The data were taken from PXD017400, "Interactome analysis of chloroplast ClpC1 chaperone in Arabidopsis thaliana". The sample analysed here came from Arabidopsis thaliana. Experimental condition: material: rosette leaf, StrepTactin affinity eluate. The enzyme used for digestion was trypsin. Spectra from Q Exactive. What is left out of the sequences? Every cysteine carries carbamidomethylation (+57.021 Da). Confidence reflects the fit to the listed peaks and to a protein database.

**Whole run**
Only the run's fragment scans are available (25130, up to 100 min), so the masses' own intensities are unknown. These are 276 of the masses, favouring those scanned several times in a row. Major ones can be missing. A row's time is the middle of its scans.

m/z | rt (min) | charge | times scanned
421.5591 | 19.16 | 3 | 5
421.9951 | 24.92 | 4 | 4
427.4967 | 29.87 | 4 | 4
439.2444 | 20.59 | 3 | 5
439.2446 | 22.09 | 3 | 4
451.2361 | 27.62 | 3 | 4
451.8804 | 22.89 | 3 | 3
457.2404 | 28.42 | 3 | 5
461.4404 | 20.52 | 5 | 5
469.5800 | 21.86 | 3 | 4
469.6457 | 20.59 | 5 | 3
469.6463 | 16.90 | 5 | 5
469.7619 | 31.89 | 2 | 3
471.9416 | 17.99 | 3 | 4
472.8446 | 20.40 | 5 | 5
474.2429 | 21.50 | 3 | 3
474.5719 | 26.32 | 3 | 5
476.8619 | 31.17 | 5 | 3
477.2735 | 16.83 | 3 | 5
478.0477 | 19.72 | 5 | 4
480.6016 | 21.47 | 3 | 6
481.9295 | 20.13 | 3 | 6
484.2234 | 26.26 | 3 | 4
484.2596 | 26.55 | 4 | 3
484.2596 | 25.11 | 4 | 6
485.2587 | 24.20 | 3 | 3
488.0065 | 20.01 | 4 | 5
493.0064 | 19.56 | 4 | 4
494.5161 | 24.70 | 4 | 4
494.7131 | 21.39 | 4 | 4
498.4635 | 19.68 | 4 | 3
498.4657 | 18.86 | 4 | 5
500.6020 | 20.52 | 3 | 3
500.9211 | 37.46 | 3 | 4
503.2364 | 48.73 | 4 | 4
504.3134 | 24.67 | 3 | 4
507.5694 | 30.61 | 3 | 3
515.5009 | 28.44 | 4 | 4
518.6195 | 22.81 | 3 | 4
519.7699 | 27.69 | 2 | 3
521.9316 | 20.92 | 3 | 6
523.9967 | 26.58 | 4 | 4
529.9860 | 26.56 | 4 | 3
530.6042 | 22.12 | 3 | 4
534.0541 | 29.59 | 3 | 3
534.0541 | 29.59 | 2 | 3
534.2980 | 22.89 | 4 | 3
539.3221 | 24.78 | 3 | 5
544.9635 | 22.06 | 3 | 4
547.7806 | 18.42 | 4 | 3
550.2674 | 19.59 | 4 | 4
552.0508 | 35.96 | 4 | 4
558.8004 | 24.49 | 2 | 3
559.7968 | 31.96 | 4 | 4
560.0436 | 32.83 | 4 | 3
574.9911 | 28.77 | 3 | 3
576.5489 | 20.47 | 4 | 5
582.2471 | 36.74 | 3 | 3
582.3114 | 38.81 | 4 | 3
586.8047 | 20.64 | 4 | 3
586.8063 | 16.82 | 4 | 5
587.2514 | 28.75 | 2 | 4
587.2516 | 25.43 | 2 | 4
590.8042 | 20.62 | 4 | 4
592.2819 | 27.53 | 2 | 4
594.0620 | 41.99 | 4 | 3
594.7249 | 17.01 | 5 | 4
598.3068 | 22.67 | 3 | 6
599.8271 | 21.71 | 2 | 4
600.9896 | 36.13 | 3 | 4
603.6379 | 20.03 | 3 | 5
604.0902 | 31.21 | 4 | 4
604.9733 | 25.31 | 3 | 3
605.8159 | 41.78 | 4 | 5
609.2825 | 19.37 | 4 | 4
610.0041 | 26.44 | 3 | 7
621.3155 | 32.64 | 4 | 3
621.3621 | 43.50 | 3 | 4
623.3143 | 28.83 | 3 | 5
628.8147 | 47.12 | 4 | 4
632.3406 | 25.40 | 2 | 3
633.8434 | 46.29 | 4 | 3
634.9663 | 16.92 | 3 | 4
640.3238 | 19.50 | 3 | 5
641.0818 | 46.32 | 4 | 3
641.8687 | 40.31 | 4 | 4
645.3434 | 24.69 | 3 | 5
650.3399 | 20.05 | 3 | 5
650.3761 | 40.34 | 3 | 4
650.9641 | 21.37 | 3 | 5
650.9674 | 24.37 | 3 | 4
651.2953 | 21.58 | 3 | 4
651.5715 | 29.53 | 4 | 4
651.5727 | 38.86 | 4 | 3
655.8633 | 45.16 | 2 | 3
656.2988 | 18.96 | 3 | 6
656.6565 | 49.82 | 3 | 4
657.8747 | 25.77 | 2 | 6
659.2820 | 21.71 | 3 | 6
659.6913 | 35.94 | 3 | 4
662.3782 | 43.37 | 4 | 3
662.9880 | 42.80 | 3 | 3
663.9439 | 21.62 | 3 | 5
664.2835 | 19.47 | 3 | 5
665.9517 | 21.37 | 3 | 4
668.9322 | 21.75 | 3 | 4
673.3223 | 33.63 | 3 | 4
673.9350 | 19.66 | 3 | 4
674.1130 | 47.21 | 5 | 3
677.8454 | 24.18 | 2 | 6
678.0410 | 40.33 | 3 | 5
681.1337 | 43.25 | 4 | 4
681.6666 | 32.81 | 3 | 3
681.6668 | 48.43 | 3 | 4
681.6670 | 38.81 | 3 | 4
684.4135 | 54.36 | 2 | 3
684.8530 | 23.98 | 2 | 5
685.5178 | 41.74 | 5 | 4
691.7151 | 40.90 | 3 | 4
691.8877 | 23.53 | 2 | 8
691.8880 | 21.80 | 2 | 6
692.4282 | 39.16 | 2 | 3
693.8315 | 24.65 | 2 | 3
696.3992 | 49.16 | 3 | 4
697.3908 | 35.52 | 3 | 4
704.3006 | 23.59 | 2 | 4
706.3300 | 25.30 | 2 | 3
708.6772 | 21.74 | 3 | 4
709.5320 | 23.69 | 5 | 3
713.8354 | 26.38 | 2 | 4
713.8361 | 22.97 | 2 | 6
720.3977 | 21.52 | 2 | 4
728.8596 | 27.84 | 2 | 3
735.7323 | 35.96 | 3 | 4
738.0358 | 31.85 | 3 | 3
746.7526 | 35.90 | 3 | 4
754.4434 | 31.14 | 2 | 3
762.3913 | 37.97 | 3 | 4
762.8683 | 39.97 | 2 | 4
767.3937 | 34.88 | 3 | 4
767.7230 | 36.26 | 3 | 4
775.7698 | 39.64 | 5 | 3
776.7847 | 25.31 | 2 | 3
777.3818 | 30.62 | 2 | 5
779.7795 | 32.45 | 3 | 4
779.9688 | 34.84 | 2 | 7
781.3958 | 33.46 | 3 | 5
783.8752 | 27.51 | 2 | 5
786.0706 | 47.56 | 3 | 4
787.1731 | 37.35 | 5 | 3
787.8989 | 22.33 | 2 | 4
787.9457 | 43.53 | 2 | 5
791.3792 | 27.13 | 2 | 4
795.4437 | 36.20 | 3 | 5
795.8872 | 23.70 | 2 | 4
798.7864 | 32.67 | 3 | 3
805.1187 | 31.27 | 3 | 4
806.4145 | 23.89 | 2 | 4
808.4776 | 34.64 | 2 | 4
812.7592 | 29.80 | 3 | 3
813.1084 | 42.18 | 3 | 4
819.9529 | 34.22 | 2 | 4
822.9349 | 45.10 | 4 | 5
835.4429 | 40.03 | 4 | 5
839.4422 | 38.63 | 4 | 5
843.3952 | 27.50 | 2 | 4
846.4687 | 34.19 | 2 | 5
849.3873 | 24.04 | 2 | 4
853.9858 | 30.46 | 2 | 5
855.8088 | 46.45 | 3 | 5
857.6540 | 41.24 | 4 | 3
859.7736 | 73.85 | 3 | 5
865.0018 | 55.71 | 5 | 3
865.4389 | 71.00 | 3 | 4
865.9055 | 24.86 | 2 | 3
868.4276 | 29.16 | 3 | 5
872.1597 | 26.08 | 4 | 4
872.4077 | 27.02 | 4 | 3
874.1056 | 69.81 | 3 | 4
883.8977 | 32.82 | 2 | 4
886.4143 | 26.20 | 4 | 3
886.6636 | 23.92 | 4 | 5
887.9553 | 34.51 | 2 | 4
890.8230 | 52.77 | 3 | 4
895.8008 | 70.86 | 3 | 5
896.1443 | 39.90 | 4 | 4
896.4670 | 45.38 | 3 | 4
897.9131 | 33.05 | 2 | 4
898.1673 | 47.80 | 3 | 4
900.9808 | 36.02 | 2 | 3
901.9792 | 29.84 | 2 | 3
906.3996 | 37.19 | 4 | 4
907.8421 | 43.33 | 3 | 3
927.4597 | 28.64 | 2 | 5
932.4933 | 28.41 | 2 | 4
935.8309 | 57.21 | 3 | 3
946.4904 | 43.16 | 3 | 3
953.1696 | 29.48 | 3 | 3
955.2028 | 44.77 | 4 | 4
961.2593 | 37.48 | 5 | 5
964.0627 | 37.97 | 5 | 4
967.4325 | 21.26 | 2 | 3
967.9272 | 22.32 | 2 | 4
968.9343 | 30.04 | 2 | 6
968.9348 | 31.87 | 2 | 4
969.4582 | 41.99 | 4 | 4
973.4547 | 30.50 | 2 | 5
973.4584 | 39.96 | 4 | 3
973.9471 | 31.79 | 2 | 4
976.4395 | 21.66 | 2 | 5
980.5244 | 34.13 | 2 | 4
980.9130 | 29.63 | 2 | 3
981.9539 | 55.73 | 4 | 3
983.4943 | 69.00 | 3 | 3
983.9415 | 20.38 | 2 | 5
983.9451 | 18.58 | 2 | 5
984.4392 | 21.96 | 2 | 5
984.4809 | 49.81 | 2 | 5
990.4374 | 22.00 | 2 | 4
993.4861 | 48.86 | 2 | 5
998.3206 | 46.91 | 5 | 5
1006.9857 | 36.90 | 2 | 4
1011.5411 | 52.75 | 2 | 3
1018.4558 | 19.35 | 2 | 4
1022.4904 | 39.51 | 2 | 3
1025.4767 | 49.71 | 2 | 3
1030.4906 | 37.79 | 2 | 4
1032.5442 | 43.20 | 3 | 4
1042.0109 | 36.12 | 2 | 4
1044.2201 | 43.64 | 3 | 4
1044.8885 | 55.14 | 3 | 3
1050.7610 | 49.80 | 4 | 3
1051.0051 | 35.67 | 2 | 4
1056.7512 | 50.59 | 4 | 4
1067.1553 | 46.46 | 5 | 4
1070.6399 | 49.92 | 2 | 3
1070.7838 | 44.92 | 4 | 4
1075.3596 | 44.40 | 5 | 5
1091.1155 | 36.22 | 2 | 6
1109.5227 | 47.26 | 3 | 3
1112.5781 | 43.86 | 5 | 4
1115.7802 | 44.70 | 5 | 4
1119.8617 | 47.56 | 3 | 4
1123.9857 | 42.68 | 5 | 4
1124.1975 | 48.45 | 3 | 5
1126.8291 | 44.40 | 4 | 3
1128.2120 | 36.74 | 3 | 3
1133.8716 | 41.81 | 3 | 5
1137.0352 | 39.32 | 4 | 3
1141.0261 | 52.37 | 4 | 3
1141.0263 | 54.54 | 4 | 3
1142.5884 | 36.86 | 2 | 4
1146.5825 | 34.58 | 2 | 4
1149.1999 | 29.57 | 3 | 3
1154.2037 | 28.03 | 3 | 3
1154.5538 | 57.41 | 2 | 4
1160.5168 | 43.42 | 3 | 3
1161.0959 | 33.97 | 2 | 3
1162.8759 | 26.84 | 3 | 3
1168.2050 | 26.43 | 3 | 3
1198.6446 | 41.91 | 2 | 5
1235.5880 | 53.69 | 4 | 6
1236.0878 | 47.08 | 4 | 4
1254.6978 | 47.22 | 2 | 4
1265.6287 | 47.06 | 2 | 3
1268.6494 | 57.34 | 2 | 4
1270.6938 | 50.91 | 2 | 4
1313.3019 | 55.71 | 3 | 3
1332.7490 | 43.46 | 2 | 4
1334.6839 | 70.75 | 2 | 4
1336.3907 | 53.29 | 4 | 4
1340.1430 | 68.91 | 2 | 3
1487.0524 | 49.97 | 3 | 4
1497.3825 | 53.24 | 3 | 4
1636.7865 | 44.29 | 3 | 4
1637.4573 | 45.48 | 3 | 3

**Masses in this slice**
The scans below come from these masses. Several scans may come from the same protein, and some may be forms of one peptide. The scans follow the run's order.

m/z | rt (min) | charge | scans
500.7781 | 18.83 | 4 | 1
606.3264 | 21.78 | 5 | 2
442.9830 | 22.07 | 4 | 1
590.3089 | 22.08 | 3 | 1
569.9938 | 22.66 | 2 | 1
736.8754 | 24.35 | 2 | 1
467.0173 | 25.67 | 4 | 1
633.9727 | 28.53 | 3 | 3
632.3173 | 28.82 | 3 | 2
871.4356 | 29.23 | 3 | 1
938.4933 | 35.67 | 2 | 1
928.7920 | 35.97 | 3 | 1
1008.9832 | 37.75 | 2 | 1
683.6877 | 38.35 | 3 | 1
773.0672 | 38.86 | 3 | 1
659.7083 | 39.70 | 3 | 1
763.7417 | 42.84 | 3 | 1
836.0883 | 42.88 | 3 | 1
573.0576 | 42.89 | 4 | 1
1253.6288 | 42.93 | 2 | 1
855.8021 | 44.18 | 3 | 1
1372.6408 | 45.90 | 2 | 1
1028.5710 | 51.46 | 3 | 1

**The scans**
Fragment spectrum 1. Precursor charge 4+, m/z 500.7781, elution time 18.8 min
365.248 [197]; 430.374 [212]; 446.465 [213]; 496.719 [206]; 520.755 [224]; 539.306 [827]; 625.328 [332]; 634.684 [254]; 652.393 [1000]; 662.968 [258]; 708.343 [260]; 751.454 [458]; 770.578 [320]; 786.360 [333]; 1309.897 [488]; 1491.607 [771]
Suggested sequence: VAFHHATKEEVVIHNIR, 60%
From: Ubiquitin C-terminal hydrolase 12 (UBP12, Q9FPT1), if the peptide is right
Identified fragments: 539.306: y4 | 652.393: y5 | 751.454: y6 | 625.328: b11++

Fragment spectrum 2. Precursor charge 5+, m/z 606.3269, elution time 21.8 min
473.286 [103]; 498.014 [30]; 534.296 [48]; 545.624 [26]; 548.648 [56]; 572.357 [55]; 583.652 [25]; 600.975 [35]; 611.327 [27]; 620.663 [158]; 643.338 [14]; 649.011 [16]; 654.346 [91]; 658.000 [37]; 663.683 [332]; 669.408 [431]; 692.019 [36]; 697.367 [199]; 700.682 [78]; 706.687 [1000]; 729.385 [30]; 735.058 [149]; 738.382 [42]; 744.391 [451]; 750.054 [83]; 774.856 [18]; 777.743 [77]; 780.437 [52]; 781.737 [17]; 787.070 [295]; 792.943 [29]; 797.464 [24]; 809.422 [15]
Suggested sequence: RQNHTYRPNRPLTPQEELQPVGQIR, 90%
From: Ubiquitin C-terminal hydrolase 12 (UBP12, Q9FPT1)
Identified fragments: 473.286: y4 | 572.357: y5 | 669.408: y6 | 797.464: y7 | 697.367: y12++ | 545.624: b13+++ | 620.663: b15+++ | 663.683: b16+++ | 706.687: b17+++ | 744.391: b18+++ | 787.070: b19+++ | 780.437: y7-NH3 | 809.422: b13-NH3++

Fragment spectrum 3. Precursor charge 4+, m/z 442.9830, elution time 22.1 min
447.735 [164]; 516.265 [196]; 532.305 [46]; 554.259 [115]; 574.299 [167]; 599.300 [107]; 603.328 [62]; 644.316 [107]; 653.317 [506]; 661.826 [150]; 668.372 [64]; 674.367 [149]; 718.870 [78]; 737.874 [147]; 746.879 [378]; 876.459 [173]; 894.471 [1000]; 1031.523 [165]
Suggested sequence: IYGLQYHPEVTHSPK, 90%
From: GMP synthase [glutamine-hydrolyzing] (At1g63660, Q9CAD1)
Identified fragments: 668.372: y6 | 894.471: y8 | 447.735: y8++ | 1031.523: y9 | 516.265: y9++ | 661.826: y11++ | 746.879: y13++ | 876.459: y8-H2O | 653.317: y11-NH3++ | 737.874: y13-H2O++

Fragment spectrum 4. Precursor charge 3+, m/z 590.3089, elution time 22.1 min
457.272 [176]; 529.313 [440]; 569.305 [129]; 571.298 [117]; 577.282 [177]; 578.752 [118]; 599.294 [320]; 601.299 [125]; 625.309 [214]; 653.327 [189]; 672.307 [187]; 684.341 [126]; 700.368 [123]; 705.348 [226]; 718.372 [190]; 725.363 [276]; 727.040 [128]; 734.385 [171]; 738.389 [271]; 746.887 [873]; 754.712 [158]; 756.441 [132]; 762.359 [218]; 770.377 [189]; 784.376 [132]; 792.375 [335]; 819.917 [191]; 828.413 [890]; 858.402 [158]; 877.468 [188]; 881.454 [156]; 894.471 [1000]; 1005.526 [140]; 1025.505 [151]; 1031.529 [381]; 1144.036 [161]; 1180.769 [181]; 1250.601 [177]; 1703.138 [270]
Same neutral mass as scan 3, at another charge and at about the same time. Recurring here: scan 3's y8, y9 and y13++.
Suggested sequence: IYGLQYHPEVTHSPK, 90%
From: GMP synthase [glutamine-hydrolyzing] (At1g63660, Q9CAD1)
Identified fragments: 569.305: y5 | 894.471: y8 | 1031.529: y9 | 718.372: y12++ | 746.887: y13++ | 828.413: y14++ | 738.389: b6

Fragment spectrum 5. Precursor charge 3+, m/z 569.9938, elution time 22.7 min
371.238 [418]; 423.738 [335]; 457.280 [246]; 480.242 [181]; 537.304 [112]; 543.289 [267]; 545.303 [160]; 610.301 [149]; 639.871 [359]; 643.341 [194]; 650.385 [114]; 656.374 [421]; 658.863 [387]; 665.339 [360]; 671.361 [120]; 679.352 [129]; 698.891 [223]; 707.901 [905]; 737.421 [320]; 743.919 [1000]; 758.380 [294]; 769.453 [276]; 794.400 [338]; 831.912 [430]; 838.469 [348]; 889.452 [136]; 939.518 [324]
Suggested sequence: KREEILTTSLKDFK, 99%
From: Presequence protease 1, chloroplastic/mitochondrial (PREP1, Q9LJL3)
Identified fragments: 537.304: y4 | 650.385: y5 | 737.421: y6 | 838.469: y7 | 939.518: y8 | 543.289: b4 | 656.374: b5 | 769.453: b6 | 707.901: b12++ | 698.891: b12-H2O++

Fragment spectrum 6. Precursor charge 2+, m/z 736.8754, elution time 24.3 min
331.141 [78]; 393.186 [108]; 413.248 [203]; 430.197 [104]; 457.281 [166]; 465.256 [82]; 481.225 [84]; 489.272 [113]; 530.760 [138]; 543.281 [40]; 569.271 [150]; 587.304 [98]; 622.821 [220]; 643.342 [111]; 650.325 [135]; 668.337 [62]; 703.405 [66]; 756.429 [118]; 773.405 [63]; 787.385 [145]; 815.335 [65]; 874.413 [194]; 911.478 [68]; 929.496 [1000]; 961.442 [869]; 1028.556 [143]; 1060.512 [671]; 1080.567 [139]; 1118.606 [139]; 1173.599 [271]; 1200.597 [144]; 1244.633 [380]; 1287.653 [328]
Suggested sequence: DIALVSSHSAVMDK, 99%
From: Flocculation protein (DUF1296) (At3g07660, Q0WUY5)
Identified fragments: 393.186: y3 | 650.325: y6 | 787.385: y7 | 874.413: y8 | 961.442: y9 | 481.225: y9++ | 1060.512: y10 | 530.760: y10++ | 1173.599: y11 | 587.304: y11++ | 1244.633: y12 | 622.821: y12++ | 1080.567: b11

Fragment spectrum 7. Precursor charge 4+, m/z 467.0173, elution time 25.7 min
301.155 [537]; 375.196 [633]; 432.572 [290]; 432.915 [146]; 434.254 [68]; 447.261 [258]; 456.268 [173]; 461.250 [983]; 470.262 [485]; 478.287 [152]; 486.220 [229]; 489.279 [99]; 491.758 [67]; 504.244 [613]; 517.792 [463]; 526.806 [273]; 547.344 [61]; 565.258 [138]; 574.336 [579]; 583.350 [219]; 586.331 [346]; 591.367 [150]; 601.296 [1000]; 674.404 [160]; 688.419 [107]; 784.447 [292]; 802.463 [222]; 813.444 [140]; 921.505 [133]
Suggested sequence: QHVIIPNHILVPEAER, 99%
From: Flocculation protein (DUF1296) (At3g07660, Q0WUY5)
Identified fragments: 375.196: y3 | 504.244: y4 | 601.296: y5 | 301.155: y5++ | 813.444: y7 | 478.287: b4 | 591.367: b5 | 688.419: b6 | 802.463: b7 | 470.262: b8++ | 526.806: b9++ | 583.350: b10++ | 461.250: b4-NH3 | 574.336: b5-NH3 | 784.447: b7-H2O | 921.505: b8-H2O | 517.792: b9-H2O++ | 674.404: internal PNHILV

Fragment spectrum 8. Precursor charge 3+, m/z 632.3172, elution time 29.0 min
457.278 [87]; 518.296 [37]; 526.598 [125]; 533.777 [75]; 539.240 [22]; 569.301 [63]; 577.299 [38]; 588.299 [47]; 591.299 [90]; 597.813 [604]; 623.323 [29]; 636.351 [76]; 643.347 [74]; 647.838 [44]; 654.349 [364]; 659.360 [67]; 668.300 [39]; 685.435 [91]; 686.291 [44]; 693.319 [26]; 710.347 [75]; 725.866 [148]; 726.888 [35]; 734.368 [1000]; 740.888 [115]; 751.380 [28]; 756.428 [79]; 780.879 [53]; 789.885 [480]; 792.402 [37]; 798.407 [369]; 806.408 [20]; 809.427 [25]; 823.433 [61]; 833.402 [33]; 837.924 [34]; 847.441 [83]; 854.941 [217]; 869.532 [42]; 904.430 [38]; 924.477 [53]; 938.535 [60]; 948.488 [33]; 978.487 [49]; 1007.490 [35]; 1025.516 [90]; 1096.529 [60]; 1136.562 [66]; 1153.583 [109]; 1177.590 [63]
Suggested sequence: not identified

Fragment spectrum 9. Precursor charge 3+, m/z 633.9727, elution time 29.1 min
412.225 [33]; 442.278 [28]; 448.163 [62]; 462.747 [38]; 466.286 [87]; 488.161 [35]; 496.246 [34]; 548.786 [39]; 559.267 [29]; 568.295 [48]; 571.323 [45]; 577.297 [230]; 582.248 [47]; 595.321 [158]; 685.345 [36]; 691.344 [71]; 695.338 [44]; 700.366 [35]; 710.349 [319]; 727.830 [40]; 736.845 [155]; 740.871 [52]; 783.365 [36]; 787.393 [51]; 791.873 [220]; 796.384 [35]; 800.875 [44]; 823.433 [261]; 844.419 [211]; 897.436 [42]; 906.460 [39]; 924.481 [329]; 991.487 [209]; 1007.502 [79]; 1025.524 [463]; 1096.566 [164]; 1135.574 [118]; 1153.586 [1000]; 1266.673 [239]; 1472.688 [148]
Suggested sequence: unassigned

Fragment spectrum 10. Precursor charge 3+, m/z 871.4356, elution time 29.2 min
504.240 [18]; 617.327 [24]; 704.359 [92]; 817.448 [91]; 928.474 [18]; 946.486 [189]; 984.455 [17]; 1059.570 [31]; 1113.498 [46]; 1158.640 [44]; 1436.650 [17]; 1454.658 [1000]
Suggested sequence: LEESRFLACNSFTLVDLHHLPN, 30% or VFDEDMEIFISRALELKEEGNK, 25%
The fragments do not clearly separate these candidates.
From: glutathione transferase (AN1_LOCUS332, A0A654E695), if the peptide is right
Identified fragments, assuming the first: 617.327: y5 | 1158.640: y10 | 946.486: b8 | 1454.658: b12 | 928.474: b8-H2O | 1436.650: b12-H2O

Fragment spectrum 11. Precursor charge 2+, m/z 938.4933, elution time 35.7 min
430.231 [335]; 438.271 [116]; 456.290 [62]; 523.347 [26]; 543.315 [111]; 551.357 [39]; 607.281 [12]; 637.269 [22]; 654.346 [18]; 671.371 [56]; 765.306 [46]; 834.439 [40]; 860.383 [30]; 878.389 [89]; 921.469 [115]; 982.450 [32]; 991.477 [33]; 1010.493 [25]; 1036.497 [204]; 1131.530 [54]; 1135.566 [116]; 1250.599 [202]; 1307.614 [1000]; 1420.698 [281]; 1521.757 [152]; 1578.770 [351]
Suggested sequence: AIIGTIGDVDSYQLPDAK, 99%
From: Presequence protease 1, chloroplastic/mitochondrial (PREP1, Q9LJL3) (or a close relative)
Identified fragments: 430.231: y4 | 543.315: y5 | 671.371: y6 | 834.439: y7 | 921.469: y8 | 1036.497: y9 | 1135.566: y10 | 1250.599: y11 | 1307.614: y12 | 1420.698: y13 | 1521.757: y14 | 1578.770: y15 | 654.346: y6-NH3 | 438.271: b5-H2O | 551.357: b6-H2O

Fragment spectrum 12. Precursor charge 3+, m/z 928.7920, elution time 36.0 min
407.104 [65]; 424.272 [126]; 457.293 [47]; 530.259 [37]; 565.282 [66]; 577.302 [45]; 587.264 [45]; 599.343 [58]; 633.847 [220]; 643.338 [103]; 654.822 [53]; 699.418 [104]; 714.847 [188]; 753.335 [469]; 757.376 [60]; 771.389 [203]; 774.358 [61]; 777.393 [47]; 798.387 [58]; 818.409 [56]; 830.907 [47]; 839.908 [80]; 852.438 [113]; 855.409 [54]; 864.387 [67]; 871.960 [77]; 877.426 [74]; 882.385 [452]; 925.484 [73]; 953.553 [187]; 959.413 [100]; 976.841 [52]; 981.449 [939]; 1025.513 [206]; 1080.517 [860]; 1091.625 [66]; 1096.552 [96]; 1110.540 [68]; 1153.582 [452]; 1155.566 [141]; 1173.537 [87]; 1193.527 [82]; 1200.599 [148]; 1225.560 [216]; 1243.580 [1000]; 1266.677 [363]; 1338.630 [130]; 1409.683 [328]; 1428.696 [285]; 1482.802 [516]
Suggested sequence: GVVTLEEGKSAENNLYVVEGMQFDR, 90%
From: Chaperonin 60 subunit beta 2, chloroplastic (CPN60B2, Q9LJE4) (or a close relative)
Identified fragments: 565.282: y4 | 753.335: y6 | 882.385: y7 | 981.449: y8 | 1080.517: y9 | 1243.580: y10 | 599.343: b6 | 1200.599: b12 | 1428.696: b14 | 714.847: b14++ | 771.389: b15++ | 1110.540: b21++ | 1225.560: y10-H2O | 1338.630: y11-H2O

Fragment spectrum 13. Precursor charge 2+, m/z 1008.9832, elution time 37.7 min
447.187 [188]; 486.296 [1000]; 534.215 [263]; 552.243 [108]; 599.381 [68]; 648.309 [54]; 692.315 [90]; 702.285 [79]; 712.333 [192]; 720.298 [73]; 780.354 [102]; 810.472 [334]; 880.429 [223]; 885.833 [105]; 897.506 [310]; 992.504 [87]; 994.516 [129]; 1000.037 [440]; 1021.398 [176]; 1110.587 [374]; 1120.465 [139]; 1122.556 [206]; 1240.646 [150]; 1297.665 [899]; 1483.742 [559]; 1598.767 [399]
Suggested sequence: SPSFDWGEDVSPNIPLEK, 99%
From: Isoamylase 2, chloroplastic (ISA2, Q8L735)
Identified fragments: 486.296: y4 | 599.381: y5 | 810.472: y7 | 897.506: y8 | 1240.646: y11 | 1297.665: y12 | 1483.742: y13 | 1598.767: y14 | 534.215: b5 | 720.298: b6 | 1021.398: b9 | 1120.465: b10 | 702.285: b6-H2O | 447.187: internal PSFD

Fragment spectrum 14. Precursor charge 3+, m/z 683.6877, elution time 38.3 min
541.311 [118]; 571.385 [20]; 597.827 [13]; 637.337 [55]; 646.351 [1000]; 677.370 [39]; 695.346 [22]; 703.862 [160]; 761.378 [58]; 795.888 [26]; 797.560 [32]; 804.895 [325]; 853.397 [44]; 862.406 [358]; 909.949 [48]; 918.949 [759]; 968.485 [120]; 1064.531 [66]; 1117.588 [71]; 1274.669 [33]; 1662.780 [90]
Suggested sequence: IVLDSDDPLFGGFNRLDR, 90%
From: 1,4-alpha-glucan-branching enzyme 2-2, chloroplastic/amyloplastic (SBE2.2, Q9LZS3)
Identified fragments: 597.827: y10++ | 646.351: y11++ | 703.862: y12++ | 761.378: y13++ | 804.895: y14++ | 862.406: y15++ | 918.949: y16++ | 1064.531: y9-NH3 | 1274.669: y11-NH3 | 695.346: y12-NH3++ | 795.888: y14-H2O++ | 853.397: y15-H2O++ | 909.949: y16-H2O++

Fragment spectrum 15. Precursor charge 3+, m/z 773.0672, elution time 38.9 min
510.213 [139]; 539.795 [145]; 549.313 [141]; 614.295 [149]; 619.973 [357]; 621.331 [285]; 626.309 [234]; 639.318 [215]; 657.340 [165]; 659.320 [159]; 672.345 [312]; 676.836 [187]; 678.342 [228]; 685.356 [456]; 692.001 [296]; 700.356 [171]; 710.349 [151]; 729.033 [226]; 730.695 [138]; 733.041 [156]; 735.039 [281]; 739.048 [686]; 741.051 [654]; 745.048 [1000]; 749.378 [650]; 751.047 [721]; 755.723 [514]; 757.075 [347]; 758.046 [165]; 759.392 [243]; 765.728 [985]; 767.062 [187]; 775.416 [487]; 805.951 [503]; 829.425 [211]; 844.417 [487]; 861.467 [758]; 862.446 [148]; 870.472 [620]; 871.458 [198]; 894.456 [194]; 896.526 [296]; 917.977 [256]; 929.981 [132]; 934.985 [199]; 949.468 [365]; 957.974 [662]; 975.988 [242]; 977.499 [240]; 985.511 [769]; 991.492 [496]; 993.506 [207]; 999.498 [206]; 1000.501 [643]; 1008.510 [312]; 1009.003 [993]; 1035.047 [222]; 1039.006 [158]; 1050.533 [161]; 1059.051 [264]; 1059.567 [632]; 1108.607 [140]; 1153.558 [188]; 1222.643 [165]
Suggested sequence: unidentified

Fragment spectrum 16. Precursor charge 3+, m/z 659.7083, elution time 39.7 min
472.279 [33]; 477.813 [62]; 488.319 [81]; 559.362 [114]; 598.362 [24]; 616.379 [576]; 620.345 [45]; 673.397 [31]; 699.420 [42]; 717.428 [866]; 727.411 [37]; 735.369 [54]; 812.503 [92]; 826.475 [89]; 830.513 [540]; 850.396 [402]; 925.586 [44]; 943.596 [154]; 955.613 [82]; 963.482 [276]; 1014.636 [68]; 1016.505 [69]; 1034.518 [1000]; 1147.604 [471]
Suggested sequence: KSQYLDDIAILTGATVIR, 99%
From: Chaperonin 60 subunit beta 2, chloroplastic (CPN60B2, Q9LJE4) (or a close relative)
Identified fragments: 488.319: y4 | 559.362: y5 | 616.379: y6 | 717.428: y7 | 830.513: y8 | 943.596: y9 | 1014.636: y10 | 620.345: b5 | 735.369: b6 | 850.396: b7 | 963.482: b8 | 1034.518: b9 | 1147.604: b10 | 699.420: y7-H2O | 812.503: y8-H2O | 925.586: y9-H2O | 1016.505: b9-H2O

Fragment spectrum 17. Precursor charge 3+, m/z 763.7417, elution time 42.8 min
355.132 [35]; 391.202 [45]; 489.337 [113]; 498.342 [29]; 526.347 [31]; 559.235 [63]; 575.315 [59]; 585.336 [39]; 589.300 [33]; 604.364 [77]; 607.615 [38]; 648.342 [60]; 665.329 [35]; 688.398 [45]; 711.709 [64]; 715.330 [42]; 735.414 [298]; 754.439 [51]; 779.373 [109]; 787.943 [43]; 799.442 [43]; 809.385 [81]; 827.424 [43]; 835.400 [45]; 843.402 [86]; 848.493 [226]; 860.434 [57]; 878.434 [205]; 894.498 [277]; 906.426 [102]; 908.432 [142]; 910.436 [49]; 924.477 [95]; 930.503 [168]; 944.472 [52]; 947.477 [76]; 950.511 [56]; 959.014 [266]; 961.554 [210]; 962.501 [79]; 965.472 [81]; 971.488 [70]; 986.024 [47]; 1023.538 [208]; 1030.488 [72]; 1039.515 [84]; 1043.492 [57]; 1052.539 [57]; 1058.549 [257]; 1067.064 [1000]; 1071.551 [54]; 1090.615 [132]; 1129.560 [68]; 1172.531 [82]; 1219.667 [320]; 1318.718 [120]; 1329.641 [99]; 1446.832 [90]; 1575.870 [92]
Suggested sequence: GVSEENVQKVEELIMDTLKK, 99%
From: Presequence protease 1, chloroplastic/mitochondrial (PREP1, Q9LJL3)
Identified fragments: 489.337: y4 | 604.364: y5 | 735.414: y6 | 848.493: y7 | 1090.615: y9 | 1219.667: y10 | 1318.718: y11 | 1446.832: y12 | 787.943: y13++ | 894.498: y15++ | 959.014: y16++ | 1023.538: y17++ | 1067.064: y18++ | 711.709: y18+++ | 715.330: b7 | 971.488: b9 | 950.511: y16-NH3++ | 1058.549: y18-NH3++ | 1052.539: b10-H2O

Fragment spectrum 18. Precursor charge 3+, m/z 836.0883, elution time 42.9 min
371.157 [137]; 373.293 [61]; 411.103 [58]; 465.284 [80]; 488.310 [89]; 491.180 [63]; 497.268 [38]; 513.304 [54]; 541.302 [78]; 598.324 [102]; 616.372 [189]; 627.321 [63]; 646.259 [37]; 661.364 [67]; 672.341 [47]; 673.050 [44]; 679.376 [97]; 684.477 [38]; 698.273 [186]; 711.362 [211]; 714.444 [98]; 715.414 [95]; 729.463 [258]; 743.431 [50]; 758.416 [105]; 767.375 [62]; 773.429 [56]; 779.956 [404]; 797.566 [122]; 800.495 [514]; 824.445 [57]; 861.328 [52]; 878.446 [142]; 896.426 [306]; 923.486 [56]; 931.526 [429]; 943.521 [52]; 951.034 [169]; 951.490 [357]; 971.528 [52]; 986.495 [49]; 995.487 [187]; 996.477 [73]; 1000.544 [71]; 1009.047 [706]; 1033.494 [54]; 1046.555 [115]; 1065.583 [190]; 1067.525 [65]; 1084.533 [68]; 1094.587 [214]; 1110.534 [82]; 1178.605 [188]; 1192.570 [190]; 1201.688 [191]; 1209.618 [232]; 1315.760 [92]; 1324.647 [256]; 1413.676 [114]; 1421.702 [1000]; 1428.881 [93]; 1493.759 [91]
Suggested sequence: GTGIVTSVPSDAPDDYMALQDLIK, 90%
From: Leucine--tRNA ligase, cytoplasmic (At1g09620, F4I116)
Identified fragments: 488.310: y4 | 616.372: y5 | 729.463: y6 | 800.495: y7 | 931.526: y8 | 1094.587: y9 | 1209.618: y10 | 1324.647: y11 | 1421.702: y12 | 711.362: y12++ | 896.426: y16++ | 1192.570: y10-NH3 | 598.324: b7-H2O | 1067.525: b12-H2O | 371.157: internal PSDA | 491.180: internal PDDY

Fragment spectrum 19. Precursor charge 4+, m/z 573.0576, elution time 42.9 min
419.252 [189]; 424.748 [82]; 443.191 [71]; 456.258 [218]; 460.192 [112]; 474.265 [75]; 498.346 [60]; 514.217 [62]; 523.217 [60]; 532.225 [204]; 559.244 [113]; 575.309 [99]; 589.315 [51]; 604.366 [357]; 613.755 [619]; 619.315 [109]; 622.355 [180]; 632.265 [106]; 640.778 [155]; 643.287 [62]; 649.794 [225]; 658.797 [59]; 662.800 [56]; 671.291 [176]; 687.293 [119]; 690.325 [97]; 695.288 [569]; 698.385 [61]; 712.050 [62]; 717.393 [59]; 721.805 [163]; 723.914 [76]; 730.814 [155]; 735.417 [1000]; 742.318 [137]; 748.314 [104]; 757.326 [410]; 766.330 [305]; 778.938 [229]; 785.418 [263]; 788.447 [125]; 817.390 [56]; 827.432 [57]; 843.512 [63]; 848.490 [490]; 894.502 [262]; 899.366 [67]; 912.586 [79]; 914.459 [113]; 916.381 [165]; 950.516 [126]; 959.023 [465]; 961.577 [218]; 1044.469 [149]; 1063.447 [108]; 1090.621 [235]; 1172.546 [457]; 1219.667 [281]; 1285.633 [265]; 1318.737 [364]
The same neutral mass as scan 17, in a different charge state and at about the same time. Shared peaks include scan 17's y5, y6, y7, y9, y10, y11, y15++ and y16++.
Suggested sequence: GVSEENVQKVEELIMDTLKK, 99%
From: Presequence protease 1, chloroplastic/mitochondrial (PREP1, Q9LJL3)
Identified fragments: 604.366: y5 | 735.417: y6 | 848.490: y7 | 424.748: y7++ | 961.577: y8 | 1090.621: y9 | 1219.667: y10 | 1318.737: y11 | 723.914: y12++ | 894.502: y15++ | 959.023: y16++ | 717.393: y6-H2O | 778.938: y13-H2O++ | 950.516: y16-NH3++

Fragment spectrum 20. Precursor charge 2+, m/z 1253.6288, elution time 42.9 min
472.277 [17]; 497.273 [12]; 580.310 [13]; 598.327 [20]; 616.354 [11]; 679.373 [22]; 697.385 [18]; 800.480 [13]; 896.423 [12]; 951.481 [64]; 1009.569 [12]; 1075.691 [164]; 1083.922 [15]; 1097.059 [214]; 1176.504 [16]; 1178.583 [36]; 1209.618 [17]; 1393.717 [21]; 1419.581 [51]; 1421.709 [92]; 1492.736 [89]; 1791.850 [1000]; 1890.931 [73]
Same neutral mass as scan 18, at another charge and at about the same time. Shared peaks include that scan's y7, y10, y12 and y16++.
Suggested sequence: GTGIVTSVPSDAPDDYMALQDLIK, 90%
From: Leucine--tRNA ligase, cytoplasmic (At1g09620, F4I116)
Identified fragments: 800.480: y7 | 1209.618: y10 | 1421.709: y12 | 1492.736: y13 | 1791.850: y16 | 896.423: y16++ | 1890.931: y17 | 598.327: b7-H2O | 697.385: b8-H2O

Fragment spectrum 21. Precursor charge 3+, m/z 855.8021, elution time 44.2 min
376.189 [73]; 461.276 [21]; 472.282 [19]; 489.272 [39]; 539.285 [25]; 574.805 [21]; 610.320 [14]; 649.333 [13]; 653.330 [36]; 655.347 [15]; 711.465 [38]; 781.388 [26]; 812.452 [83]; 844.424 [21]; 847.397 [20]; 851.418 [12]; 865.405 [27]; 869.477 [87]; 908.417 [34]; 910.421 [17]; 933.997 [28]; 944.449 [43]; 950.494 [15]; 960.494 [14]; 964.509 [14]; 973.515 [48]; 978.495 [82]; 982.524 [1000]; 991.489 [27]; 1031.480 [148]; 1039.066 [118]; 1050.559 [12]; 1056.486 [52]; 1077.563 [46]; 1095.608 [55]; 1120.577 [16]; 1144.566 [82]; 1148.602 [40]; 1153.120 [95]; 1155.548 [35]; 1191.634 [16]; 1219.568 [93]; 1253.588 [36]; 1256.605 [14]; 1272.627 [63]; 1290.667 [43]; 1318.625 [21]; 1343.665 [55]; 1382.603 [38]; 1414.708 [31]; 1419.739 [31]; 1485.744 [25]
Suggested sequence: FLDLLPENPSGGLVTWDGRLPLR, 90%
From: Presequence protease 1, chloroplastic/mitochondrial (PREP1, Q9LJL3)
Identified fragments: 711.465: y6 | 812.452: y15++ | 869.477: y16++ | 933.997: y17++ | 982.524: y18++ | 1039.066: y19++ | 1095.608: y20++ | 1153.120: y21++ | 376.189: b3 | 489.272: b4 | 973.515: y18-H2O++ | 461.276: a4
Further peaks fit a co-eluting peptide: LRYTDESLVAAAQLSYQYISDR, 3+, precursor 854.77. Ions: 649.333: b5 | 653.330: y5 | 781.388: y6 | 865.405: b7 | 944.449: y7 | 978.495: b8 | 1031.480: y8 | 1077.563: b9 | 1144.566: y9 | 1148.602: b10 | 1272.627: y10 | 1290.667: b12 | 1343.665: y11 | 1414.708: y12 | 1485.744: y13

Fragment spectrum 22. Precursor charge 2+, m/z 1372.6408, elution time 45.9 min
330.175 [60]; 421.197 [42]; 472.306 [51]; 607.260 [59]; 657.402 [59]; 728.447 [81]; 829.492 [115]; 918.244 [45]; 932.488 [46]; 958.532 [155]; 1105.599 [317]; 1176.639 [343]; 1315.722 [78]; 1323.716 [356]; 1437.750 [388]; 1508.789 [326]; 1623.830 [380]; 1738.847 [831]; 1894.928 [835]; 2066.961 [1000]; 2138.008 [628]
Suggested sequence: FCLADAGDGVDDANFAFETANAAILR, 99%
From: Leucine--tRNA ligase, cytoplasmic (At1g09620, F4I116)
Identified fragments: 657.402: y6 | 728.447: y7 | 829.492: y8 | 958.532: y9 | 1105.599: y10 | 1176.639: y11 | 1323.716: y12 | 1437.750: y13 | 1508.789: y14 | 1623.830: y15 | 1738.847: y16 | 1894.928: y18 | 2066.961: y20 | 2138.008: y21 | 421.197: b3 | 607.260: b5

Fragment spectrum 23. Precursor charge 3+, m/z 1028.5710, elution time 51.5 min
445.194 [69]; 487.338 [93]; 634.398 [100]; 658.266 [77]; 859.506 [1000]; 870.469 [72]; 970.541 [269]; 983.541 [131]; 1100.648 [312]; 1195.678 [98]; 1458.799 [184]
Suggested sequence: ILLESGLGEALVSSGLSDELLQPQFGIGLK, 60%
From: Presequence protease 1, chloroplastic/mitochondrial (PREP1, Q9LJL3), if the peptide is right
Identified fragments: 634.398: y6 | 859.506: y8 | 1100.648: y10 | 983.541: b10 | 970.541: y9-NH3 | 445.194: internal LSDE

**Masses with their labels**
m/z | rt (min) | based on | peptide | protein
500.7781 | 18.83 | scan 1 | VAFHHATKEEVVIHNIR (uncertain) | UBP12, if the peptide is right
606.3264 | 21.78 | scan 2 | RQNHTYRPNRPLTPQEELQPVGQIR | UBP12
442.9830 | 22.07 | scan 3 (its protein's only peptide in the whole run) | IYGLQYHPEVTHSPK | GMP synthase [glutamine-hydrolyzing] (Q9CAD1) (rests on one peptide)
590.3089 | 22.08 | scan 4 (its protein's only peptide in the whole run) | IYGLQYHPEVTHSPK | GMP synthase [glutamine-hydrolyzing] (Q9CAD1) (rests on one peptide)
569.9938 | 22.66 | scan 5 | KREEILTTSLKDFK | PREP1
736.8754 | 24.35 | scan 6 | DIALVSSHSAVMDK | Flocculation protein (DUF1296) (Q0WUY5)
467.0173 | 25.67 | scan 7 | QHVIIPNHILVPEAER | Flocculation protein (DUF1296) (Q0WUY5)
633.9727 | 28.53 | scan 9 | unknown | -
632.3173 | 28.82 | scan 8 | unknown | -
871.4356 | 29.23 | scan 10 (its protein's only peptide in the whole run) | LEESRFLACNSFTLVDLHHLPN (only a guess) | glutathione transferase (A0A654E695), if the peptide is right (rests on one peptide)
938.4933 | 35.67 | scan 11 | AIIGTIGDVDSYQLPDAK | PREP1 (or a close relative)
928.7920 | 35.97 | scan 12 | GVVTLEEGKSAENNLYVVEGMQFDR | CPN60B2 (or a close relative)
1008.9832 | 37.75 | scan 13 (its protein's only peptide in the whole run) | SPSFDWGEDVSPNIPLEK | ISA2 (rests on one peptide)
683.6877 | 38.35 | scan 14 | IVLDSDDPLFGGFNRLDR | SBE2.2
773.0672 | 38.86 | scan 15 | unknown | -
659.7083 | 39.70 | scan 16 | KSQYLDDIAILTGATVIR | CPN60B2 (or a close relative)
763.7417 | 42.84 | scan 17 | GVSEENVQKVEELIMDTLKK | PREP1
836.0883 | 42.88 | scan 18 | GTGIVTSVPSDAPDDYMALQDLIK | At1g09620
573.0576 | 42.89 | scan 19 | GVSEENVQKVEELIMDTLKK | PREP1
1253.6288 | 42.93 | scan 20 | GTGIVTSVPSDAPDDYMALQDLIK | At1g09620
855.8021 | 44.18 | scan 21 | FLDLLPENPSGGLVTWDGRLPLR | PREP1
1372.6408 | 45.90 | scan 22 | FCLADAGDGVDDANFAFETANAAILR | At1g09620
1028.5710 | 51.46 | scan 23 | ILLESGLGEALVSSGLSDELLQPQFGIGLK (uncertain) | PREP1, if the peptide is right

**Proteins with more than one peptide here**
- Scans 5, 11, 17, 19 and 21: 4 peptides of Presequence protease 1, chloroplastic/mitochondrial (PREP1, Q9LJL3). These scans cover residues 452-471, 864-886, 989-1006 and 1026-1039 of its 1080 residues. 1 of the peptides could also come from a close relative. Scan 23 may belong here too.
- Scans 6 and 7: 2 peptides of Flocculation protein (DUF1296) (At3g07660, Q0WUY5). These scans cover residues 138-151 and 367-382 of its 841 residues.
- Scans 12 and 16: 2 peptides of Chaperonin 60 subunit beta 2, chloroplastic (CPN60B2, Q9LJE4). These scans cover residues 223-247 and 335-352 of its 596 residues. Each could also come from a close relative.
- Scans 18, 20 and 22: 2 peptides of Leucine--tRNA ligase, cytoplasmic (At1g09620, F4I116). These scans cover residues 389-412 and 740-765 of its 1091 residues.